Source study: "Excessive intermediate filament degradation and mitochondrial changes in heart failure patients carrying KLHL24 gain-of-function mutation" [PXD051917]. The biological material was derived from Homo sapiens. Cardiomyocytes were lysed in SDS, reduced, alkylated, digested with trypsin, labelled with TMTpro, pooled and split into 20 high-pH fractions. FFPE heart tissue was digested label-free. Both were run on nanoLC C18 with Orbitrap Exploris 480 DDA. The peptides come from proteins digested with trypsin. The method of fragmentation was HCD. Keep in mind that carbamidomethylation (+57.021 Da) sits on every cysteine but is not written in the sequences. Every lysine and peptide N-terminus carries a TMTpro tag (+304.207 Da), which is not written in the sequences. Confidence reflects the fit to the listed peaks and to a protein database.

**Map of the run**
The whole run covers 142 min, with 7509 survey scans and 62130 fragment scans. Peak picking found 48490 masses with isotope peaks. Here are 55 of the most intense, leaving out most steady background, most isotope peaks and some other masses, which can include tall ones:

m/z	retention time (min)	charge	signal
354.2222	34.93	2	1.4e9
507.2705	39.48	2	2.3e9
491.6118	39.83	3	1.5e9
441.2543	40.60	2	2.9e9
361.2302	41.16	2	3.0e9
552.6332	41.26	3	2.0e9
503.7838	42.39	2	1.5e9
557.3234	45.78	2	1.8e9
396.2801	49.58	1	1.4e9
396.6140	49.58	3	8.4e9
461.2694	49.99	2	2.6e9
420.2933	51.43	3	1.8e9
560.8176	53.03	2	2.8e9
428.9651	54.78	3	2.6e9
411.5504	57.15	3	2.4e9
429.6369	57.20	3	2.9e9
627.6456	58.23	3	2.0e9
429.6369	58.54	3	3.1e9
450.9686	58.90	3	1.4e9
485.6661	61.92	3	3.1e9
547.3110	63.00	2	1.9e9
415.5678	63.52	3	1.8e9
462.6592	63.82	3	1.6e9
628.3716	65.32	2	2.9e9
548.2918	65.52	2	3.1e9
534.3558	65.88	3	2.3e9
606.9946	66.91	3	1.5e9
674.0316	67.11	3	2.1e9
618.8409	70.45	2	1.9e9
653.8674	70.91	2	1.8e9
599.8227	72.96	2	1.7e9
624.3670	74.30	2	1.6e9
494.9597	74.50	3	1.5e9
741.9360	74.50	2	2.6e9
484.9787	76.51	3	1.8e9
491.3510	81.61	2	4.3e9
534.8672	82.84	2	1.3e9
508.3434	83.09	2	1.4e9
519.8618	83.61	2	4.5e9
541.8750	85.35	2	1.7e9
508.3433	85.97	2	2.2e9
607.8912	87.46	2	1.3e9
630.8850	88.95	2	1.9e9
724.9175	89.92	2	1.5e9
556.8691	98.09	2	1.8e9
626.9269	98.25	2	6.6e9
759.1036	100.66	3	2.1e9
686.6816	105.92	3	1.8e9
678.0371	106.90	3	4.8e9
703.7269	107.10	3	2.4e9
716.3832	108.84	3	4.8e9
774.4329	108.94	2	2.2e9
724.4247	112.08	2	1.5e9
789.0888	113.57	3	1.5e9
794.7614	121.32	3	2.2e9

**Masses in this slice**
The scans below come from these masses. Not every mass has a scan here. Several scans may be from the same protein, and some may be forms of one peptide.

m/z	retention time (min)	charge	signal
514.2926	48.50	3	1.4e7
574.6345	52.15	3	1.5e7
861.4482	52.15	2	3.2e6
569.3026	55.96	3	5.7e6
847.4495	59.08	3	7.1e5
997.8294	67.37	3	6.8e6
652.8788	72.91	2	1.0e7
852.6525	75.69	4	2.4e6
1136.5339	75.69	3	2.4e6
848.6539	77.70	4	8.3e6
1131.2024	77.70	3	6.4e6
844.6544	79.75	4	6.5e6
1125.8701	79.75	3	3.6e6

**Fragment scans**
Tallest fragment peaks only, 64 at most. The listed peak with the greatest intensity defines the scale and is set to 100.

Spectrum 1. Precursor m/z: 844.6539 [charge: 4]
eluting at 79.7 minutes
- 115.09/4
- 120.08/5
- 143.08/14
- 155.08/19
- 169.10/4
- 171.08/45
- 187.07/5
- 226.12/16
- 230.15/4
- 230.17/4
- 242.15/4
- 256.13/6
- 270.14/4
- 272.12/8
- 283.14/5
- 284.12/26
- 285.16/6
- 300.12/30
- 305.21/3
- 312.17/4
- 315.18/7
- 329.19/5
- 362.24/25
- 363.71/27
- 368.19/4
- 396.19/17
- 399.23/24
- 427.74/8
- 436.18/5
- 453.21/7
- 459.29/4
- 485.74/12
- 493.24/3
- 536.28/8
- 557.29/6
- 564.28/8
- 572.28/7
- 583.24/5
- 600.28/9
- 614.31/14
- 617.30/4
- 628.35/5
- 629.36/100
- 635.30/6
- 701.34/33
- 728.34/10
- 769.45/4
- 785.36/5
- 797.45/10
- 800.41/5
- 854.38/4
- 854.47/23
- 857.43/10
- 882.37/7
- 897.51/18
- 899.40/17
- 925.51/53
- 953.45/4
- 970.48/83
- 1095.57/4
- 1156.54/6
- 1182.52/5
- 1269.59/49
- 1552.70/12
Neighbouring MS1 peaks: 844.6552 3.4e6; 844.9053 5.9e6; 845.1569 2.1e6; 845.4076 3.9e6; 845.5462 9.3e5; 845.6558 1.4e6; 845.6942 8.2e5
Best candidate: GPP[Oxidation]GPAGAP[Oxidation]GPQGFQGNPGEP[Oxidation]GEP[Oxidation]GVSGPMGPR (leaning)
Protein: Collagen alpha-1(II) chain (COL2A1, P02458), if the peptide is right
Explained peaks:
- 115.09/4 ?
- 120.08/5 immonium F
- 143.08/14 int. P[Oxidation]G-CO
- 155.08/19 int. GP
- 169.10/4 int. PA
- 171.08/45 int. P[Oxidation]G
- 187.07/5 int. GE
- 226.12/16 int. PQ
- 230.15/4 ?
- 230.17/4 ?
- 242.15/4 ?
- 256.13/6 ?
- 270.14/4 int. P[Oxidation]GV
- 272.12/8 ?
- 283.14/5 int. GPQ
- 284.12/26 int. PGE
- 285.16/6 ?
- 300.12/30 int. GEP[Oxidation]
- 305.21/3 whole tag
- 312.17/4 y3-NH3
- 315.18/7 ?
- 329.19/5 y3
- 362.24/25 b1
- 363.71/27 ?
- 368.19/4 ?
- 396.19/17 int. P[Oxidation]GPQ
- 399.23/24 ?
- 427.74/8 ?
- 436.18/5 ?
- 453.21/7 int. P[Oxidation]GPQG
- 459.29/4 b2
- 485.74/12 y10 2+
- 493.24/3 int. PP[Oxidation]GPAG
- 536.28/8 ?
- 557.29/6 y5
- 564.28/8 ?
- 572.28/7 ?
- 583.24/5 int. PGEP[Oxidation]GE
- 600.28/9 int. P[Oxidation]GPQGF
- 614.31/14 y6
- 617.30/4 ?
- 628.35/5 ?
- 629.36/100 b4
- 635.30/6 y13 2+
- 701.34/33 y7
- 728.34/10 y15 2+
- 769.45/4 a6
- 785.36/5 ?
- 797.45/10 b6
- 800.41/5 y8
- 854.38/4 ?
- 854.47/23 b7
- 857.43/10 y9
- 882.37/7 ?
- 897.51/18 a8
- 899.40/17 ?
- 925.51/53 b8
- 953.45/4 y10-NH3
- 970.48/83 y10
- 1095.57/4 b10
- 1156.54/6 y12
- 1182.52/5 ?
- 1269.59/49 y13
- 1552.70/12 y16

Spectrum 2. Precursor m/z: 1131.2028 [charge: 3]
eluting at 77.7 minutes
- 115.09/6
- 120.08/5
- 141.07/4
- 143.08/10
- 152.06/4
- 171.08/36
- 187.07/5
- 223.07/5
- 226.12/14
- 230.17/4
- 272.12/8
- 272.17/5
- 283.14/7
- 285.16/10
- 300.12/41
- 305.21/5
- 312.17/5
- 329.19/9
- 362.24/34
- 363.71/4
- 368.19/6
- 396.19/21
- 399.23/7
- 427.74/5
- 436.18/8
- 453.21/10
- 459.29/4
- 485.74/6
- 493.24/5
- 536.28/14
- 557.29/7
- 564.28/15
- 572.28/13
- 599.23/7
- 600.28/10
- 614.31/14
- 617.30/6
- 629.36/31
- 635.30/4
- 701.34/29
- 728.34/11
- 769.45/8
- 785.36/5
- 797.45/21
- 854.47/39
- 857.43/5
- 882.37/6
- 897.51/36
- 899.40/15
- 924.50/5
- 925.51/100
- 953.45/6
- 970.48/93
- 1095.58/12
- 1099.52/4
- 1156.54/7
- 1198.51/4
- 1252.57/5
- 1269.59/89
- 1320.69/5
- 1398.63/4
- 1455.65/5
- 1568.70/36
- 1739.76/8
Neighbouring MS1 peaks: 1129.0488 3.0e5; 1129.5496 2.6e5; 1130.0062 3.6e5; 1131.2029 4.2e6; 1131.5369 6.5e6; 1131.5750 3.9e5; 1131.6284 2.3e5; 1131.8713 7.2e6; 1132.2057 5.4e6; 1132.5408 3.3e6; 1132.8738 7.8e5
Best candidate: GPP[Oxidation]GPAGAP[Oxidation]GPQGFQGNP[Oxidation]GEP[Oxidation]GEP[Oxidation]GVSGPMGPR (leaning)
Protein: Collagen alpha-1(II) chain (COL2A1, P02458), if the peptide is right
Explained peaks:
- 115.09/6 ?
- 120.08/5 immonium F
- 141.07/4 ?
- 143.08/10 int. P[Oxidation]G-CO
- 152.06/4 ?
- 171.08/36 int. P[Oxidation]G
- 187.07/5 int. GE
- 223.07/5 ?
- 226.12/14 int. PQ
- 230.17/4 ?
- 272.12/8 ?
- 272.17/5 y2
- 283.14/7 int. GPQ
- 285.16/10 ?
- 300.12/41 int. P[Oxidation]GE
- 305.21/5 whole tag
- 312.17/5 y3-NH3
- 329.19/9 y3
- 362.24/34 b1
- 363.71/4 ?
- 368.19/6 ?
- 396.19/21 int. P[Oxidation]GPQ
- 399.23/7 ?
- 427.74/5 ?
- 436.18/8 ?
- 453.21/10 int. P[Oxidation]GPQG
- 459.29/4 b2
- 485.74/6 y10 2+
- 493.24/5 int. PP[Oxidation]GPAG
- 536.28/14 ?
- 557.29/7 y5
- 564.28/15 ?
- 572.28/13 ?
- 599.23/7 int. P[Oxidation]GEP[Oxidation]GE
- 600.28/10 int. P[Oxidation]GPQGF
- 614.31/14 y6
- 617.30/6 ?
- 629.36/31 b4
- 635.30/4 y13 2+
- 701.34/29 y7
- 728.34/11 y15 2+
- 769.45/8 a6
- 785.36/5 ?
- 797.45/21 b6
- 854.47/39 b7
- 857.43/5 y9
- 882.37/6 ?
- 897.51/36 a8
- 899.40/15 ?
- 924.50/5 ?
- 925.51/100 b8
- 953.45/6 y10-NH3
- 970.48/93 y10
- 1095.58/12 b10
- 1099.52/4 y11
- 1156.54/7 y12
- 1198.51/4 ?
- 1252.57/5 y13-NH3
- 1269.59/89 y13
- 1320.69/5 b12
- 1398.63/4 y14
- 1455.65/5 y15
- 1568.70/36 y16
- 1739.76/8 y18

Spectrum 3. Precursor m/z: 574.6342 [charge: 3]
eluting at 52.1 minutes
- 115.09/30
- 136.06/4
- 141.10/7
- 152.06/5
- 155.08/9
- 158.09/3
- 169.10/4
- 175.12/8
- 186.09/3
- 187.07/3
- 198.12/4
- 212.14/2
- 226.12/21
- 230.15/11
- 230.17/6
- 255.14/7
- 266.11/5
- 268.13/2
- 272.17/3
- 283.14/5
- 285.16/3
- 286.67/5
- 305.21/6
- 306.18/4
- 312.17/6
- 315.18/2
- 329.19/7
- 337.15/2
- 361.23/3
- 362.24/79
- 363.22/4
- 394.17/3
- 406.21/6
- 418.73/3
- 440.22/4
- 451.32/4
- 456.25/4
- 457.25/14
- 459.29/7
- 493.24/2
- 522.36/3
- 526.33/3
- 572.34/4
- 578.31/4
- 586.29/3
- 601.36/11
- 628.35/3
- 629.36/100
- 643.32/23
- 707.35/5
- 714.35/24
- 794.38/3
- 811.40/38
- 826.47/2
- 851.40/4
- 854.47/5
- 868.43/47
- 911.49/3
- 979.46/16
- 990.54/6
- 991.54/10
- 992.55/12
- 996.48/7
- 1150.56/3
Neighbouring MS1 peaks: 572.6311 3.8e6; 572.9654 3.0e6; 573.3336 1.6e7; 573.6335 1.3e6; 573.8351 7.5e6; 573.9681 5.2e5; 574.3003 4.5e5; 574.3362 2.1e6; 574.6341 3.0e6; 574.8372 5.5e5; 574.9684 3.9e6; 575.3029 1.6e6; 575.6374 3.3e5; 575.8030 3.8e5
Best candidate: GPP[Oxidation]GPQGPAGEQGPR (fairly confident)
Protein: Collagen alpha-1(II) chain (COL2A1, P02458)
Explained peaks:
- 115.09/30 ?
- 136.06/4 ?
- 141.10/7 int. PA-CO
- 152.06/5 ?
- 155.08/9 int. GP
- 158.09/3 y1-NH3
- 169.10/4 int. PA
- 175.12/8 y1
- 186.09/3 int. QG
- 187.07/3 int. GE
- 198.12/4 int. PQ-CO
- 212.14/2 ?
- 226.12/21 int. PQ
- 230.15/11 ?
- 230.17/6 ?
- 255.14/7 y2-NH3
- 266.11/5 ?
- 268.13/2 int. PP[Oxidation]G
- 272.17/3 y2
- 283.14/5 int. GPQ
- 285.16/3 ?
- 286.67/5 ?
- 305.21/6 whole tag
- 306.18/4 ?
- 312.17/6 y3-NH3
- 315.18/2 ?
- 329.19/7 y3
- 337.15/2 ?
- 361.23/3 ?
- 362.24/79 b1
- 363.22/4 ?
- 394.17/3 ?
- 406.21/6 y8 2+
- 418.73/3 ?
- 440.22/4 y4-NH3
- 451.32/4 ?
- 456.25/4 ?
- 457.25/14 y4
- 459.29/7 b2
- 493.24/2 int. PP[Oxidation]GPQ
- 522.36/3 ?
- 526.33/3 ?
- 572.34/4 b3
- 578.31/4 ?
- 586.29/3 y5
- 601.36/11 a4
- 628.35/3 ?
- 629.36/100 b4
- 643.32/23 y6
- 707.35/5 ?
- 714.35/24 y7
- 794.38/3 y8-NH3
- 811.40/38 y8
- 826.47/2 a6
- 851.40/4 y9-NH3
- 854.47/5 b6
- 868.43/47 y9
- 911.49/3 b7
- 979.46/16 y10-NH3
- 990.54/6 b8-H2O
- 991.54/10 ?
- 992.55/12 ?
- 996.48/7 y10
- 1150.56/3 y12

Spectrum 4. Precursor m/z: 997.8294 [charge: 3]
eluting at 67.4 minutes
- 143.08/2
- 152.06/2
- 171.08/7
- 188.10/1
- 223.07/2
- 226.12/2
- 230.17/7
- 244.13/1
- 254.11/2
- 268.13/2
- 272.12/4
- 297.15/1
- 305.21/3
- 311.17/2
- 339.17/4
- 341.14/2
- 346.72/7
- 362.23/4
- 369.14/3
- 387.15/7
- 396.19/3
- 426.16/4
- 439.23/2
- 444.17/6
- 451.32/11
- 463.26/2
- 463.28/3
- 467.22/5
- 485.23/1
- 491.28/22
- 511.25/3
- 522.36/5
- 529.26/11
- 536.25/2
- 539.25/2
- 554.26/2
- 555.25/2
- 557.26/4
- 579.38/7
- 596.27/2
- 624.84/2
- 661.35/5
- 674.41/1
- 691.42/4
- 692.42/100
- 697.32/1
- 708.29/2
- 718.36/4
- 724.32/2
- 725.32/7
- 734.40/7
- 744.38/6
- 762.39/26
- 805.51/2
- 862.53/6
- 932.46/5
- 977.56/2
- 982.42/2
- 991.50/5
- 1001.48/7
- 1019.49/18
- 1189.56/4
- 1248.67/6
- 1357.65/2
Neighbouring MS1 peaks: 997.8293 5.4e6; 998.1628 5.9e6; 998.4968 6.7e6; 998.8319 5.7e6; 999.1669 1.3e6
Best candidate: GEP[Oxidation]GTP[Oxidation]GSP[Oxidation]GPAGASGNP[Oxidation]GTDGIP[Oxidation]GAK (leaning)
Protein: Collagen alpha-1(II) chain (COL2A1, P02458), if the peptide is right
Explained peaks:
- 143.08/2 int. P[Oxidation]G-CO
- 152.06/2 ?
- 171.08/7 int. P[Oxidation]G
- 188.10/1 ?
- 223.07/2 ?
- 226.12/2 int. GPA
- 230.17/7 ?
- 244.13/1 ?
- 254.11/2 int. P[Oxidation]GT-H2O
- 268.13/2 int. P[Oxidation]GP
- 272.12/4 int. P[Oxidation]GT
- 297.15/1 int. PAGA
- 305.21/3 whole tag
- 311.17/2 ?
- 339.17/4 int. P[Oxidation]GPA
- 341.14/2 ?
- 346.72/7 y4 2+
- 362.23/4 b1
- 369.14/3 ?
- 387.15/7 int. P[Oxidation]GTD
- 396.19/3 int. P[Oxidation]GPAG
- 426.16/4 ?
- 439.23/2 ?
- 444.17/6 int. P[Oxidation]GTDG
- 451.32/11 y1
- 463.26/2 ?
- 463.28/3 a2
- 467.22/5 int. P[Oxidation]GPAGA
- 485.23/1 ?
- 491.28/22 b2
- 511.25/3 ?
- 522.36/5 y2
- 529.26/11 ?
- 536.25/2 ?
- 539.25/2 ?
- 554.26/2 ?
- 555.25/2 ?
- 557.26/4 int. P[Oxidation]GTDGI
- 579.38/7 y3
- 596.27/2 ?
- 624.84/2 y10 2+
- 661.35/5 b4
- 674.41/1 y4-H2O
- 691.42/4 ?
- 692.42/100 y4
- 697.32/1 ?
- 708.29/2 ?
- 718.36/4 ?
- 724.32/2 ?
- 725.32/7 ?
- 734.40/7 a5
- 744.38/6 b5-H2O
- 762.39/26 b5
- 805.51/2 y5
- 862.53/6 y6
- 932.46/5 b7
- 977.56/2 y7
- 982.42/2 ?
- 991.50/5 a8
- 1001.48/7 b8-H2O
- 1019.49/18 b8
- 1189.56/4 b10
- 1248.67/6 y10
- 1357.65/2 b12

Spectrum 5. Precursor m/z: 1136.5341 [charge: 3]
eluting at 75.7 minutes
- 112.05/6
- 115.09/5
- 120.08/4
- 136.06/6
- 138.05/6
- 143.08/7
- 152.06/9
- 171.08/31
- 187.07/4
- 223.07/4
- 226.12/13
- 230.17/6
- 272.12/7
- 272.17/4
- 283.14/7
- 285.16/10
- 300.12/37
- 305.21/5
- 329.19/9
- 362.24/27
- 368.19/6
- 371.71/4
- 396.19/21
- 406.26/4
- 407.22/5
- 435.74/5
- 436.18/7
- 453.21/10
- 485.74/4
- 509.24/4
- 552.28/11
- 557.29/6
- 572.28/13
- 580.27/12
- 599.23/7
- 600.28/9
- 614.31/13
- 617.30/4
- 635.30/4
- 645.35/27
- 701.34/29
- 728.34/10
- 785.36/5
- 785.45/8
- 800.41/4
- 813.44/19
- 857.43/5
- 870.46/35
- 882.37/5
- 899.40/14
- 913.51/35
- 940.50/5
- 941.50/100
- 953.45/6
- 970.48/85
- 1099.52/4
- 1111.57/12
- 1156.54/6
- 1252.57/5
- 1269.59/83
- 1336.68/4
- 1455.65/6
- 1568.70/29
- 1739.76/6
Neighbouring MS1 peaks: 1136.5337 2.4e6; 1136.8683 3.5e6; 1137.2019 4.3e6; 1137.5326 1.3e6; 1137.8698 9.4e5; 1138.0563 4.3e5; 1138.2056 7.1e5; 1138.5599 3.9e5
Best candidate: GP[Oxidation]P[Oxidation]GPAGAP[Oxidation]GPQGFQGNP[Oxidation]GEP[Oxidation]GEP[Oxidation]GVSGPMGPR (leaning)
Protein: Collagen alpha-1(II) chain (COL2A1, P02458), if the peptide is right
Explained peaks:
- 112.05/6 ?
- 115.09/5 ?
- 120.08/4 immonium F
- 136.06/6 ?
- 138.05/6 ?
- 143.08/7 int. P[Oxidation]G-CO
- 152.06/9 ?
- 171.08/31 int. P[Oxidation]G
- 187.07/4 int. GE
- 223.07/4 ?
- 226.12/13 int. PQ
- 230.17/6 ?
- 272.12/7 ?
- 272.17/4 y2
- 283.14/7 int. GPQ
- 285.16/10 ?
- 300.12/37 int. P[Oxidation]GE
- 305.21/5 whole tag
- 329.19/9 y3
- 362.24/27 b1
- 368.19/6 ?
- 371.71/4 ?
- 396.19/21 int. P[Oxidation]GPQ
- 406.26/4 ?
- 407.22/5 ?
- 435.74/5 ?
- 436.18/7 ?
- 453.21/10 int. P[Oxidation]GPQG
- 485.74/4 y10 2+
- 509.24/4 int. P[Oxidation]P[Oxidation]GPAG
- 552.28/11 ?
- 557.29/6 y5
- 572.28/13 ?
- 580.27/12 ?
- 599.23/7 int. P[Oxidation]GEP[Oxidation]GE
- 600.28/9 int. P[Oxidation]GPQGF
- 614.31/13 y6
- 617.30/4 ?
- 635.30/4 y13 2+
- 645.35/27 b4
- 701.34/29 y7
- 728.34/10 y15 2+
- 785.36/5 ?
- 785.45/8 a6
- 800.41/4 y8
- 813.44/19 b6
- 857.43/5 y9
- 870.46/35 b7
- 882.37/5 ?
- 899.40/14 ?
- 913.51/35 a8
- 940.50/5 ?
- 941.50/100 b8
- 953.45/6 y10-NH3
- 970.48/85 y10
- 1099.52/4 y11
- 1111.57/12 b10
- 1156.54/6 y12
- 1252.57/5 y13-NH3
- 1269.59/83 y13
- 1336.68/4 b12
- 1455.65/6 y15
- 1568.70/29 y16
- 1739.76/6 y18

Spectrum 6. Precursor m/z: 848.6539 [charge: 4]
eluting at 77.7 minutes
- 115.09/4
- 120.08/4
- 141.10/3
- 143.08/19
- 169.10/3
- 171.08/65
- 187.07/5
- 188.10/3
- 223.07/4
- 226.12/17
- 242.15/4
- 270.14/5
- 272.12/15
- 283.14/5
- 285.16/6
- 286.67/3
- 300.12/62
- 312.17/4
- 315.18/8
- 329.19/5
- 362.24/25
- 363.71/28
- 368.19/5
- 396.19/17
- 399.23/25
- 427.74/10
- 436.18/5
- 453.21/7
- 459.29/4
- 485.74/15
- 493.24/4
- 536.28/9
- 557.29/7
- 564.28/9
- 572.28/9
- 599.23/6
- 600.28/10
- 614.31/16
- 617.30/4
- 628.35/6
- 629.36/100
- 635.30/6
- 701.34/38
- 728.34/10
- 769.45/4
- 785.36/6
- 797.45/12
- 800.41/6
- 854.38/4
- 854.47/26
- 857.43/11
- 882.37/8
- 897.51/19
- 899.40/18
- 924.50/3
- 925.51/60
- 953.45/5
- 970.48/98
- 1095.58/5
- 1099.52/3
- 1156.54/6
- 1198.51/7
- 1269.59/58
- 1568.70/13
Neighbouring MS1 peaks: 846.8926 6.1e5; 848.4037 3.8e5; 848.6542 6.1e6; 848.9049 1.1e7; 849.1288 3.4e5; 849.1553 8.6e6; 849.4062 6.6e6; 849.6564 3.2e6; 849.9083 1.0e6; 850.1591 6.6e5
Best candidate: GPP[Oxidation]GPAGAP[Oxidation]GPQGFQGNP[Oxidation]GEP[Oxidation]GEP[Oxidation]GVSGPMGPR (leaning)
Protein: Collagen alpha-1(II) chain (COL2A1, P02458), if the peptide is right
Explained peaks:
- 115.09/4 ?
- 120.08/4 immonium F
- 141.10/3 int. PA-CO
- 143.08/19 int. P[Oxidation]G-CO
- 169.10/3 int. PA
- 171.08/65 int. P[Oxidation]G
- 187.07/5 int. GE
- 188.10/3 ?
- 223.07/4 ?
- 226.12/17 int. PQ
- 242.15/4 ?
- 270.14/5 int. P[Oxidation]GV
- 272.12/15 ?
- 283.14/5 int. GPQ
- 285.16/6 ?
- 286.67/3 ?
- 300.12/62 int. P[Oxidation]GE
- 312.17/4 y3-NH3
- 315.18/8 ?
- 329.19/5 y3
- 362.24/25 b1
- 363.71/28 ?
- 368.19/5 ?
- 396.19/17 int. P[Oxidation]GPQ
- 399.23/25 ?
- 427.74/10 ?
- 436.18/5 ?
- 453.21/7 int. P[Oxidation]GPQG
- 459.29/4 b2
- 485.74/15 y10 2+
- 493.24/4 int. PP[Oxidation]GPAG
- 536.28/9 ?
- 557.29/7 y5
- 564.28/9 ?
- 572.28/9 ?
- 599.23/6 int. P[Oxidation]GEP[Oxidation]GE
- 600.28/10 int. P[Oxidation]GPQGF
- 614.31/16 y6
- 617.30/4 ?
- 628.35/6 ?
- 629.36/100 b4
- 635.30/6 y13 2+
- 701.34/38 y7
- 728.34/10 y15 2+
- 769.45/4 a6
- 785.36/6 ?
- 797.45/12 b6
- 800.41/6 y8
- 854.38/4 ?
- 854.47/26 b7
- 857.43/11 y9
- 882.37/8 ?
- 897.51/19 a8
- 899.40/18 ?
- 924.50/3 ?
- 925.51/60 b8
- 953.45/5 y10-NH3
- 970.48/98 y10
- 1095.58/5 b10
- 1099.52/3 y11
- 1156.54/6 y12
- 1198.51/7 ?
- 1269.59/58 y13
- 1568.70/13 y16

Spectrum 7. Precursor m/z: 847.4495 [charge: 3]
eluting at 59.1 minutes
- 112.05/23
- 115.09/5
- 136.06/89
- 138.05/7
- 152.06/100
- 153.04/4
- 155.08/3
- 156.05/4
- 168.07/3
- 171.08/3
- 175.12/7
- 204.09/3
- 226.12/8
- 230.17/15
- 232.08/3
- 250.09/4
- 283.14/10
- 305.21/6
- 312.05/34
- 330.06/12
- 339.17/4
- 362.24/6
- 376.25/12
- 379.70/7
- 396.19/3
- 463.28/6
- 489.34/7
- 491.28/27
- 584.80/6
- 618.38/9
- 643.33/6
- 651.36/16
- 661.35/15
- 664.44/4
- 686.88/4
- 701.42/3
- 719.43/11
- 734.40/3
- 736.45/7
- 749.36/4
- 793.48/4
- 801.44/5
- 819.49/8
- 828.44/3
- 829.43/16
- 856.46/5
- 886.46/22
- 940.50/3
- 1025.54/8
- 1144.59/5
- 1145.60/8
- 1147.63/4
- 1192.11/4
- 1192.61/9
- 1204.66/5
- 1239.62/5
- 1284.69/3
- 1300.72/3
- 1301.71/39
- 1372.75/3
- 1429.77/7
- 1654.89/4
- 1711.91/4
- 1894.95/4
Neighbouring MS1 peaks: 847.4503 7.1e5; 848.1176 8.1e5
Best candidate: GEP[Oxidation]GPAGPQGAPGPAGEEGKR (leaning)
Protein: Collagen alpha-1(II) chain (COL2A1, P02458), if the peptide is right
Explained peaks:
- 112.05/23 ?
- 115.09/5 ?
- 136.06/89 ?
- 138.05/7 ?
- 152.06/100 ?
- 153.04/4 ?
- 155.08/3 ?
- 156.05/4 ?
- 168.07/3 ?
- 171.08/3 ?
- 175.12/7 y1
- 204.09/3 ?
- 226.12/8 int. GPA
- 230.17/15 ?
- 232.08/3 ?
- 250.09/4 ?
- 283.14/10 int. GPQ
- 305.21/6 whole tag
- 312.05/34 ?
- 330.06/12 ?
- 339.17/4 int. P[Oxidation]GPA
- 362.24/6 b1
- 376.25/12 ?
- 379.70/7 ?
- 396.19/3 int. P[Oxidation]GPAG
- 463.28/6 a2
- 489.34/7 ?
- 491.28/27 b2
- 584.80/6 ?
- 618.38/9 ?
- 643.33/6 b4-H2O
- 651.36/16 y10 2+
- 661.35/15 b4
- 664.44/4 y3
- 686.88/4 y11 2+
- 701.42/3 ?
- 719.43/11 ?
- 734.40/3 ?
- 736.45/7 ?
- 749.36/4 ?
- 793.48/4 y4
- 801.44/5 a6
- 819.49/8 ?
- 828.44/3 ?
- 829.43/16 b6
- 856.46/5 y15 2+
- 886.46/22 b7
- 940.50/3 y17 2+
- 1025.54/8 y19 2+
- 1144.59/5 ?
- 1145.60/8 ?
- 1147.63/4 ?
- 1192.11/4 ?
- 1192.61/9 ?
- 1204.66/5 y9
- 1239.62/5 b11
- 1284.69/3 y10-NH3
- 1300.72/3 ?
- 1301.71/39 y10
- 1372.75/3 y11
- 1429.77/7 y12
- 1654.89/4 y14
- 1711.91/4 y15
- 1894.95/4 ?

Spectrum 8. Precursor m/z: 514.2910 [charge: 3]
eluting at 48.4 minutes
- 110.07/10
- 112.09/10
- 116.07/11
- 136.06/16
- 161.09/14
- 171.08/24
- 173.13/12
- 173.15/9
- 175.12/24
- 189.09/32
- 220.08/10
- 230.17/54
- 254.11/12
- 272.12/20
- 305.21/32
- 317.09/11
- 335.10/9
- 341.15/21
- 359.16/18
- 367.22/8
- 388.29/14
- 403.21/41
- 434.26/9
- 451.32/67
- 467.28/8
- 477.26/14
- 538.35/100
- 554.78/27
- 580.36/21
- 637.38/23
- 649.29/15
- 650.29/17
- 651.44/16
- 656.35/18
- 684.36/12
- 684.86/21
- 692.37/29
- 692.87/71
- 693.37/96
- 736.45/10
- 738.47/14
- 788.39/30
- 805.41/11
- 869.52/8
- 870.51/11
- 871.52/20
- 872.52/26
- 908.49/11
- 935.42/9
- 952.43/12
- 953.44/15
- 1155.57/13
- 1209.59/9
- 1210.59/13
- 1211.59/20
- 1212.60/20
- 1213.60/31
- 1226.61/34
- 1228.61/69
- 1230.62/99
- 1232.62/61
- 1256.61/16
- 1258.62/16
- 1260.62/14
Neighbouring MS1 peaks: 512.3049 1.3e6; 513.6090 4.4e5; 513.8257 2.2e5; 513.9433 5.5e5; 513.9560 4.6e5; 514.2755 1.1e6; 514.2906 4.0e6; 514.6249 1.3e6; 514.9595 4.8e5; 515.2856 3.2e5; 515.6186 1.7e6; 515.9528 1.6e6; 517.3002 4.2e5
Best candidate: GDRGDVGEK (fairly confident)
Protein: Collagen alpha-1(II) chain (COL2A1, P02458)
Explained peaks:
- 110.07/10 ?
- 112.09/10 immonium R-NH3
- 116.07/11 ?
- 136.06/16 ?
- 161.09/14 ?
- 171.08/24 ?
- 173.13/12 ?
- 173.15/9 ?
- 175.12/24 ?
- 189.09/32 ?
- 220.08/10 ?
- 230.17/54 ?
- 254.11/12 ?
- 272.12/20 ?
- 305.21/32 whole tag
- 317.09/11 ?
- 335.10/9 ?
- 341.15/21 ?
- 359.16/18 ?
- 367.22/8 ?
- 388.29/14 ?
- 403.21/41 b5 2+
- 434.26/9 ?
- 451.32/67 y1
- 467.28/8 ?
- 477.26/14 b2
- 538.35/100 ?
- 554.78/27 ?
- 580.36/21 y2
- 637.38/23 y3
- 649.29/15 ?
- 650.29/17 ?
- 651.44/16 ?
- 656.35/18 ?
- 684.36/12 ?
- 684.86/21 ?
- 692.37/29 ?
- 692.87/71 ?
- 693.37/96 ?
- 736.45/10 y4
- 738.47/14 ?
- 788.39/30 b5-NH3
- 805.41/11 b5
- 869.52/8 ?
- 870.51/11 ?
- 871.52/20 ?
- 872.52/26 ?
- 908.49/11 ?
- 935.42/9 ?
- 952.43/12 ?
- 953.44/15 ?
- 1155.57/13 ?
- 1209.59/9 ?
- 1210.59/13 ?
- 1211.59/20 ?
- 1212.60/20 ?
- 1213.60/31 ?
- 1226.61/34 ?
- 1228.61/69 ?
- 1230.62/99 ?
- 1232.62/61 ?
- 1256.61/16 ?
- 1258.62/16 ?
- 1260.62/14 ?

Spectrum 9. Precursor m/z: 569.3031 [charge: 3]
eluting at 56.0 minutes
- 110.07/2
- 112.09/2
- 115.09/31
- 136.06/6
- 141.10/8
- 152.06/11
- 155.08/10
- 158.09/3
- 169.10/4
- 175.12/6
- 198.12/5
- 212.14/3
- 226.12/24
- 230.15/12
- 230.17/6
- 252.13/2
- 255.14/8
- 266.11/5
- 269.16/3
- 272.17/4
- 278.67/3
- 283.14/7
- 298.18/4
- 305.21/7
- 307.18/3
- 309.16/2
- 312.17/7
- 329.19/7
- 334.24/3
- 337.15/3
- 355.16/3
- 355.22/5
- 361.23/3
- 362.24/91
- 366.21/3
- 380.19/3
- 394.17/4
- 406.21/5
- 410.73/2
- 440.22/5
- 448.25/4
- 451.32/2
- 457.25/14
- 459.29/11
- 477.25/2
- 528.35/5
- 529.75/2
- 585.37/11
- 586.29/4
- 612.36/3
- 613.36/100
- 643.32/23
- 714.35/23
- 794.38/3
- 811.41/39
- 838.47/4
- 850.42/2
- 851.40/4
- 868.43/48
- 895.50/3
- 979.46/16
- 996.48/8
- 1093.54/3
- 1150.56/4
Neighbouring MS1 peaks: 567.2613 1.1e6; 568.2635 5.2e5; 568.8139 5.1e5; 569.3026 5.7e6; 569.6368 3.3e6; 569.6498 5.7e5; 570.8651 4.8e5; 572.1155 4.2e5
Against scan 3, this peptide measures about 15.99 Da lighter. Shared peaks include scan 3's y5, y6, y7, y8, y8 2+, y9, y10 and y12. Shifted by that mass: that scan's b4 to 613.36, b6 to 838.47, b7 to 895.50.
Best candidate: GPPGPQGPAGEQGPR (confident)
Protein: Collagen alpha-1(II) chain (COL2A1, P02458)
Explained peaks:
- 110.07/2 ?
- 112.09/2 immonium R-NH3
- 115.09/31 ?
- 136.06/6 ?
- 141.10/8 int. PA-CO
- 152.06/11 ?
- 155.08/10 int. PG
- 158.09/3 y1-NH3
- 169.10/4 int. PA
- 175.12/6 y1
- 198.12/5 int. PQ-CO
- 212.14/3 ?
- 226.12/24 int. PQ
- 230.15/12 ?
- 230.17/6 ?
- 252.13/2 int. PPG
- 255.14/8 y2-NH3
- 266.11/5 ?
- 269.16/3 ?
- 272.17/4 y2
- 278.67/3 ?
- 283.14/7 int. GPQ
- 298.18/4 ?
- 305.21/7 whole tag
- 307.18/3 ?
- 309.16/2 ?
- 312.17/7 y3-NH3
- 329.19/7 y3
- 334.24/3 a1
- 337.15/3 ?
- 355.16/3 int. PAGE
- 355.22/5 ?
- 361.23/3 ?
- 362.24/91 b1
- 366.21/3 ?
- 380.19/3 int. PGPQ
- 394.17/4 ?
- 406.21/5 y8 2+
- 410.73/2 ?
- 440.22/5 y4-NH3
- 448.25/4 ?
- 451.32/2 ?
- 457.25/14 y4
- 459.29/11 b2
- 477.25/2 int. PPGPQ
- 528.35/5 a3
- 529.75/2 ?
- 585.37/11 a4
- 586.29/4 y5
- 612.36/3 ?
- 613.36/100 b4
- 643.32/23 y6
- 714.35/23 y7
- 794.38/3 y8-NH3
- 811.41/39 y8
- 838.47/4 b6
- 850.42/2 y9-H2O
- 851.40/4 y9-NH3
- 868.43/48 y9
- 895.50/3 b7
- 979.46/16 y10-NH3
- 996.48/8 y10
- 1093.54/3 y11
- 1150.56/4 y12

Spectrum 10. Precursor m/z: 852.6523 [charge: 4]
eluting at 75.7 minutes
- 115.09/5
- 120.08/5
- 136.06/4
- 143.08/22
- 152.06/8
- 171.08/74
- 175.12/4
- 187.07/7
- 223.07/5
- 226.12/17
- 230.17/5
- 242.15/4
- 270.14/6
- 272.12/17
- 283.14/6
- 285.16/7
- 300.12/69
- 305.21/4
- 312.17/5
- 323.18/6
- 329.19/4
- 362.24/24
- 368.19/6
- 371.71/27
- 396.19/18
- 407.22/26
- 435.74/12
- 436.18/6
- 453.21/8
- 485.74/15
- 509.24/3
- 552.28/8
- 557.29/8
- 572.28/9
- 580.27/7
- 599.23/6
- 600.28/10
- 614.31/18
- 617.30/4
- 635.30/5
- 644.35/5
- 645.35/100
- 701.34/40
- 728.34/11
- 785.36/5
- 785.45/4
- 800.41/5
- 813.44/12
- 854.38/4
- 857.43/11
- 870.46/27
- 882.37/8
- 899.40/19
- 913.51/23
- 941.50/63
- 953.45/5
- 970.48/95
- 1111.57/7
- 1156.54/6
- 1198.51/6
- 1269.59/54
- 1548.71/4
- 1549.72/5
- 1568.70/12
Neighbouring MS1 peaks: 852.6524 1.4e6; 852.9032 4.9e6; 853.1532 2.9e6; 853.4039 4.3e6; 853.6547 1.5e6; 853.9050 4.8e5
Best candidate: GP[Oxidation]P[Oxidation]GPAGAP[Oxidation]GPQGFQGNP[Oxidation]GEP[Oxidation]GEP[Oxidation]GVSGPMGPR (leaning)
Protein: Collagen alpha-1(II) chain (COL2A1, P02458), if the peptide is right
Explained peaks:
- 115.09/5 ?
- 120.08/5 immonium F
- 136.06/4 ?
- 143.08/22 int. P[Oxidation]G-CO
- 152.06/8 ?
- 171.08/74 int. P[Oxidation]G
- 175.12/4 y1
- 187.07/7 int. GE
- 223.07/5 ?
- 226.12/17 int. PQ
- 230.17/5 ?
- 242.15/4 ?
- 270.14/6 int. P[Oxidation]GV
- 272.12/17 ?
- 283.14/6 int. GPQ
- 285.16/7 ?
- 300.12/69 int. P[Oxidation]GE
- 305.21/4 whole tag
- 312.17/5 y3-NH3
- 323.18/6 ?
- 329.19/4 y3
- 362.24/24 b1
- 368.19/6 ?
- 371.71/27 ?
- 396.19/18 int. P[Oxidation]GPQ
- 407.22/26 ?
- 435.74/12 ?
- 436.18/6 ?
- 453.21/8 int. P[Oxidation]GPQG
- 485.74/15 y10 2+
- 509.24/3 int. P[Oxidation]P[Oxidation]GPAG
- 552.28/8 ?
- 557.29/8 y5
- 572.28/9 ?
- 580.27/7 ?
- 599.23/6 int. P[Oxidation]GEP[Oxidation]GE
- 600.28/10 int. P[Oxidation]GPQGF
- 614.31/18 y6
- 617.30/4 ?
- 635.30/5 y13 2+
- 644.35/5 ?
- 645.35/100 b4
- 701.34/40 y7
- 728.34/11 y15 2+
- 785.36/5 ?
- 785.45/4 a6
- 800.41/5 y8
- 813.44/12 b6
- 854.38/4 ?
- 857.43/11 y9
- 870.46/27 b7
- 882.37/8 ?
- 899.40/19 ?
- 913.51/23 a8
- 941.50/63 b8
- 953.45/5 y10-NH3
- 970.48/95 y10
- 1111.57/7 b10
- 1156.54/6 y12
- 1198.51/6 ?
- 1269.59/54 y13
- 1548.71/4 ?
- 1549.72/5 ?
- 1568.70/12 y16

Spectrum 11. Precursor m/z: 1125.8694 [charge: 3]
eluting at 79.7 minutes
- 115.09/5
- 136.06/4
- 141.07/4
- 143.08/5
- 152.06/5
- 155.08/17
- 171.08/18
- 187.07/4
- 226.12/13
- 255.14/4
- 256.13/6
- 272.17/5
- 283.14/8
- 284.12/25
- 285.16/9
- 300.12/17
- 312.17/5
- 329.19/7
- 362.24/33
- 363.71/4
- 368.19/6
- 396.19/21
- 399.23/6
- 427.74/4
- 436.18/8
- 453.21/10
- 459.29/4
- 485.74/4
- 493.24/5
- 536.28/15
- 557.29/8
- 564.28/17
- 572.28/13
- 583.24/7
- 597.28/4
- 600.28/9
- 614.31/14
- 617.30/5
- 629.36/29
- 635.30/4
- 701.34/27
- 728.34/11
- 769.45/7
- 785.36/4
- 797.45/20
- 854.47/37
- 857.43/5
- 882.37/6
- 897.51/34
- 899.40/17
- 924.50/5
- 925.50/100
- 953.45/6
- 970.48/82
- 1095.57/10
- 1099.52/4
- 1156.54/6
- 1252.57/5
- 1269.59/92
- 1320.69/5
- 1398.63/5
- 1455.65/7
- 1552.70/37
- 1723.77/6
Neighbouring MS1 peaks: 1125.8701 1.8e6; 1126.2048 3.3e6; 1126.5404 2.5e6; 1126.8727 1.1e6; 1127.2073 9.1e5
Best candidate: GPP[Oxidation]GPAGAP[Oxidation]GPQGFQGNPGEP[Oxidation]GEP[Oxidation]GVSGPMGPR (leaning)
Protein: Collagen alpha-1(II) chain (COL2A1, P02458), if the peptide is right
Explained peaks:
- 115.09/5 ?
- 136.06/4 ?
- 141.07/4 ?
- 143.08/5 int. P[Oxidation]G-CO
- 152.06/5 ?
- 155.08/17 int. GP
- 171.08/18 int. P[Oxidation]G
- 187.07/4 int. GE
- 226.12/13 int. PQ
- 255.14/4 y2-NH3
- 256.13/6 ?
- 272.17/5 y2
- 283.14/8 int. GPQ
- 284.12/25 int. PGE
- 285.16/9 ?
- 300.12/17 int. GEP[Oxidation]
- 312.17/5 y3-NH3
- 329.19/7 y3
- 362.24/33 b1
- 363.71/4 ?
- 368.19/6 ?
- 396.19/21 int. P[Oxidation]GPQ
- 399.23/6 ?
- 427.74/4 ?
- 436.18/8 ?
- 453.21/10 int. P[Oxidation]GPQG
- 459.29/4 b2
- 485.74/4 y10 2+
- 493.24/5 int. PP[Oxidation]GPAG
- 536.28/15 ?
- 557.29/8 y5
- 564.28/17 ?
- 572.28/13 ?
- 583.24/7 int. PGEP[Oxidation]GE
- 597.28/4 y6-NH3
- 600.28/9 int. P[Oxidation]GPQGF
- 614.31/14 y6
- 617.30/5 ?
- 629.36/29 b4
- 635.30/4 y13 2+
- 701.34/27 y7
- 728.34/11 y15 2+
- 769.45/7 a6
- 785.36/4 ?
- 797.45/20 b6
- 854.47/37 b7
- 857.43/5 y9
- 882.37/6 ?
- 897.51/34 a8
- 899.40/17 ?
- 924.50/5 ?
- 925.50/100 b8
- 953.45/6 y10-NH3
- 970.48/82 y10
- 1095.57/10 b10
- 1099.52/4 y11
- 1156.54/6 y12
- 1252.57/5 y13-NH3
- 1269.59/92 y13
- 1320.69/5 b12
- 1398.63/5 y14
- 1455.65/7 y15
- 1552.70/37 y16
- 1723.77/6 y18

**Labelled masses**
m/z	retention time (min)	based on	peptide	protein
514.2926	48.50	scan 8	GDRGDVGEK	COL2A1
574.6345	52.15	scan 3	GPP[Oxidation]GPQGPAGEQGPR	COL2A1
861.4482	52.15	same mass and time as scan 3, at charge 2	GPP[Oxidation]GPQGPAGEQGPR	COL2A1
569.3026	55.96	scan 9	GPPGPQGPAGEQGPR	COL2A1
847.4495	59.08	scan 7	GEP[Oxidation]GPAGPQGAPGPAGEEGKR (uncertain)	COL2A1, if the peptide is right
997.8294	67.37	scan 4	GEP[Oxidation]GTP[Oxidation]GSP[Oxidation]GPAGASGNP[Oxidation]GTDGIP[Oxidation]GAK (uncertain)	COL2A1, if the peptide is right
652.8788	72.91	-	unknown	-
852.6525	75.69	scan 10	GP[Oxidation]P[Oxidation]GPAGAP[Oxidation]GPQGFQGNP[Oxidation]GEP[Oxidation]GEP[Oxidation]GVSGPMGPR (uncertain)	COL2A1, if the peptide is right
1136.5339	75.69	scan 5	GP[Oxidation]P[Oxidation]GPAGAP[Oxidation]GPQGFQGNP[Oxidation]GEP[Oxidation]GEP[Oxidation]GVSGPMGPR (uncertain)	COL2A1, if the peptide is right
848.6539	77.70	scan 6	GPP[Oxidation]GPAGAP[Oxidation]GPQGFQGNP[Oxidation]GEP[Oxidation]GEP[Oxidation]GVSGPMGPR (uncertain)	COL2A1, if the peptide is right
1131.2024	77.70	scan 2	GPP[Oxidation]GPAGAP[Oxidation]GPQGFQGNP[Oxidation]GEP[Oxidation]GEP[Oxidation]GVSGPMGPR (uncertain)	COL2A1, if the peptide is right
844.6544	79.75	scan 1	GPP[Oxidation]GPAGAP[Oxidation]GPQGFQGNPGEP[Oxidation]GEP[Oxidation]GVSGPMGPR (uncertain)	COL2A1, if the peptide is right
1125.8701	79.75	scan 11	GPP[Oxidation]GPAGAP[Oxidation]GPQGFQGNPGEP[Oxidation]GEP[Oxidation]GVSGPMGPR (uncertain)	COL2A1, if the peptide is right

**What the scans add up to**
- Scans 3, 8 and 9: 2 peptides of Collagen alpha-1(II) chain (COL2A1, P02458). These scans cover residues 120-134 and 765-773 of its 1487 residues. Scans 1, 2, 4, 5, 6, 7, 10 and 11 may belong here too.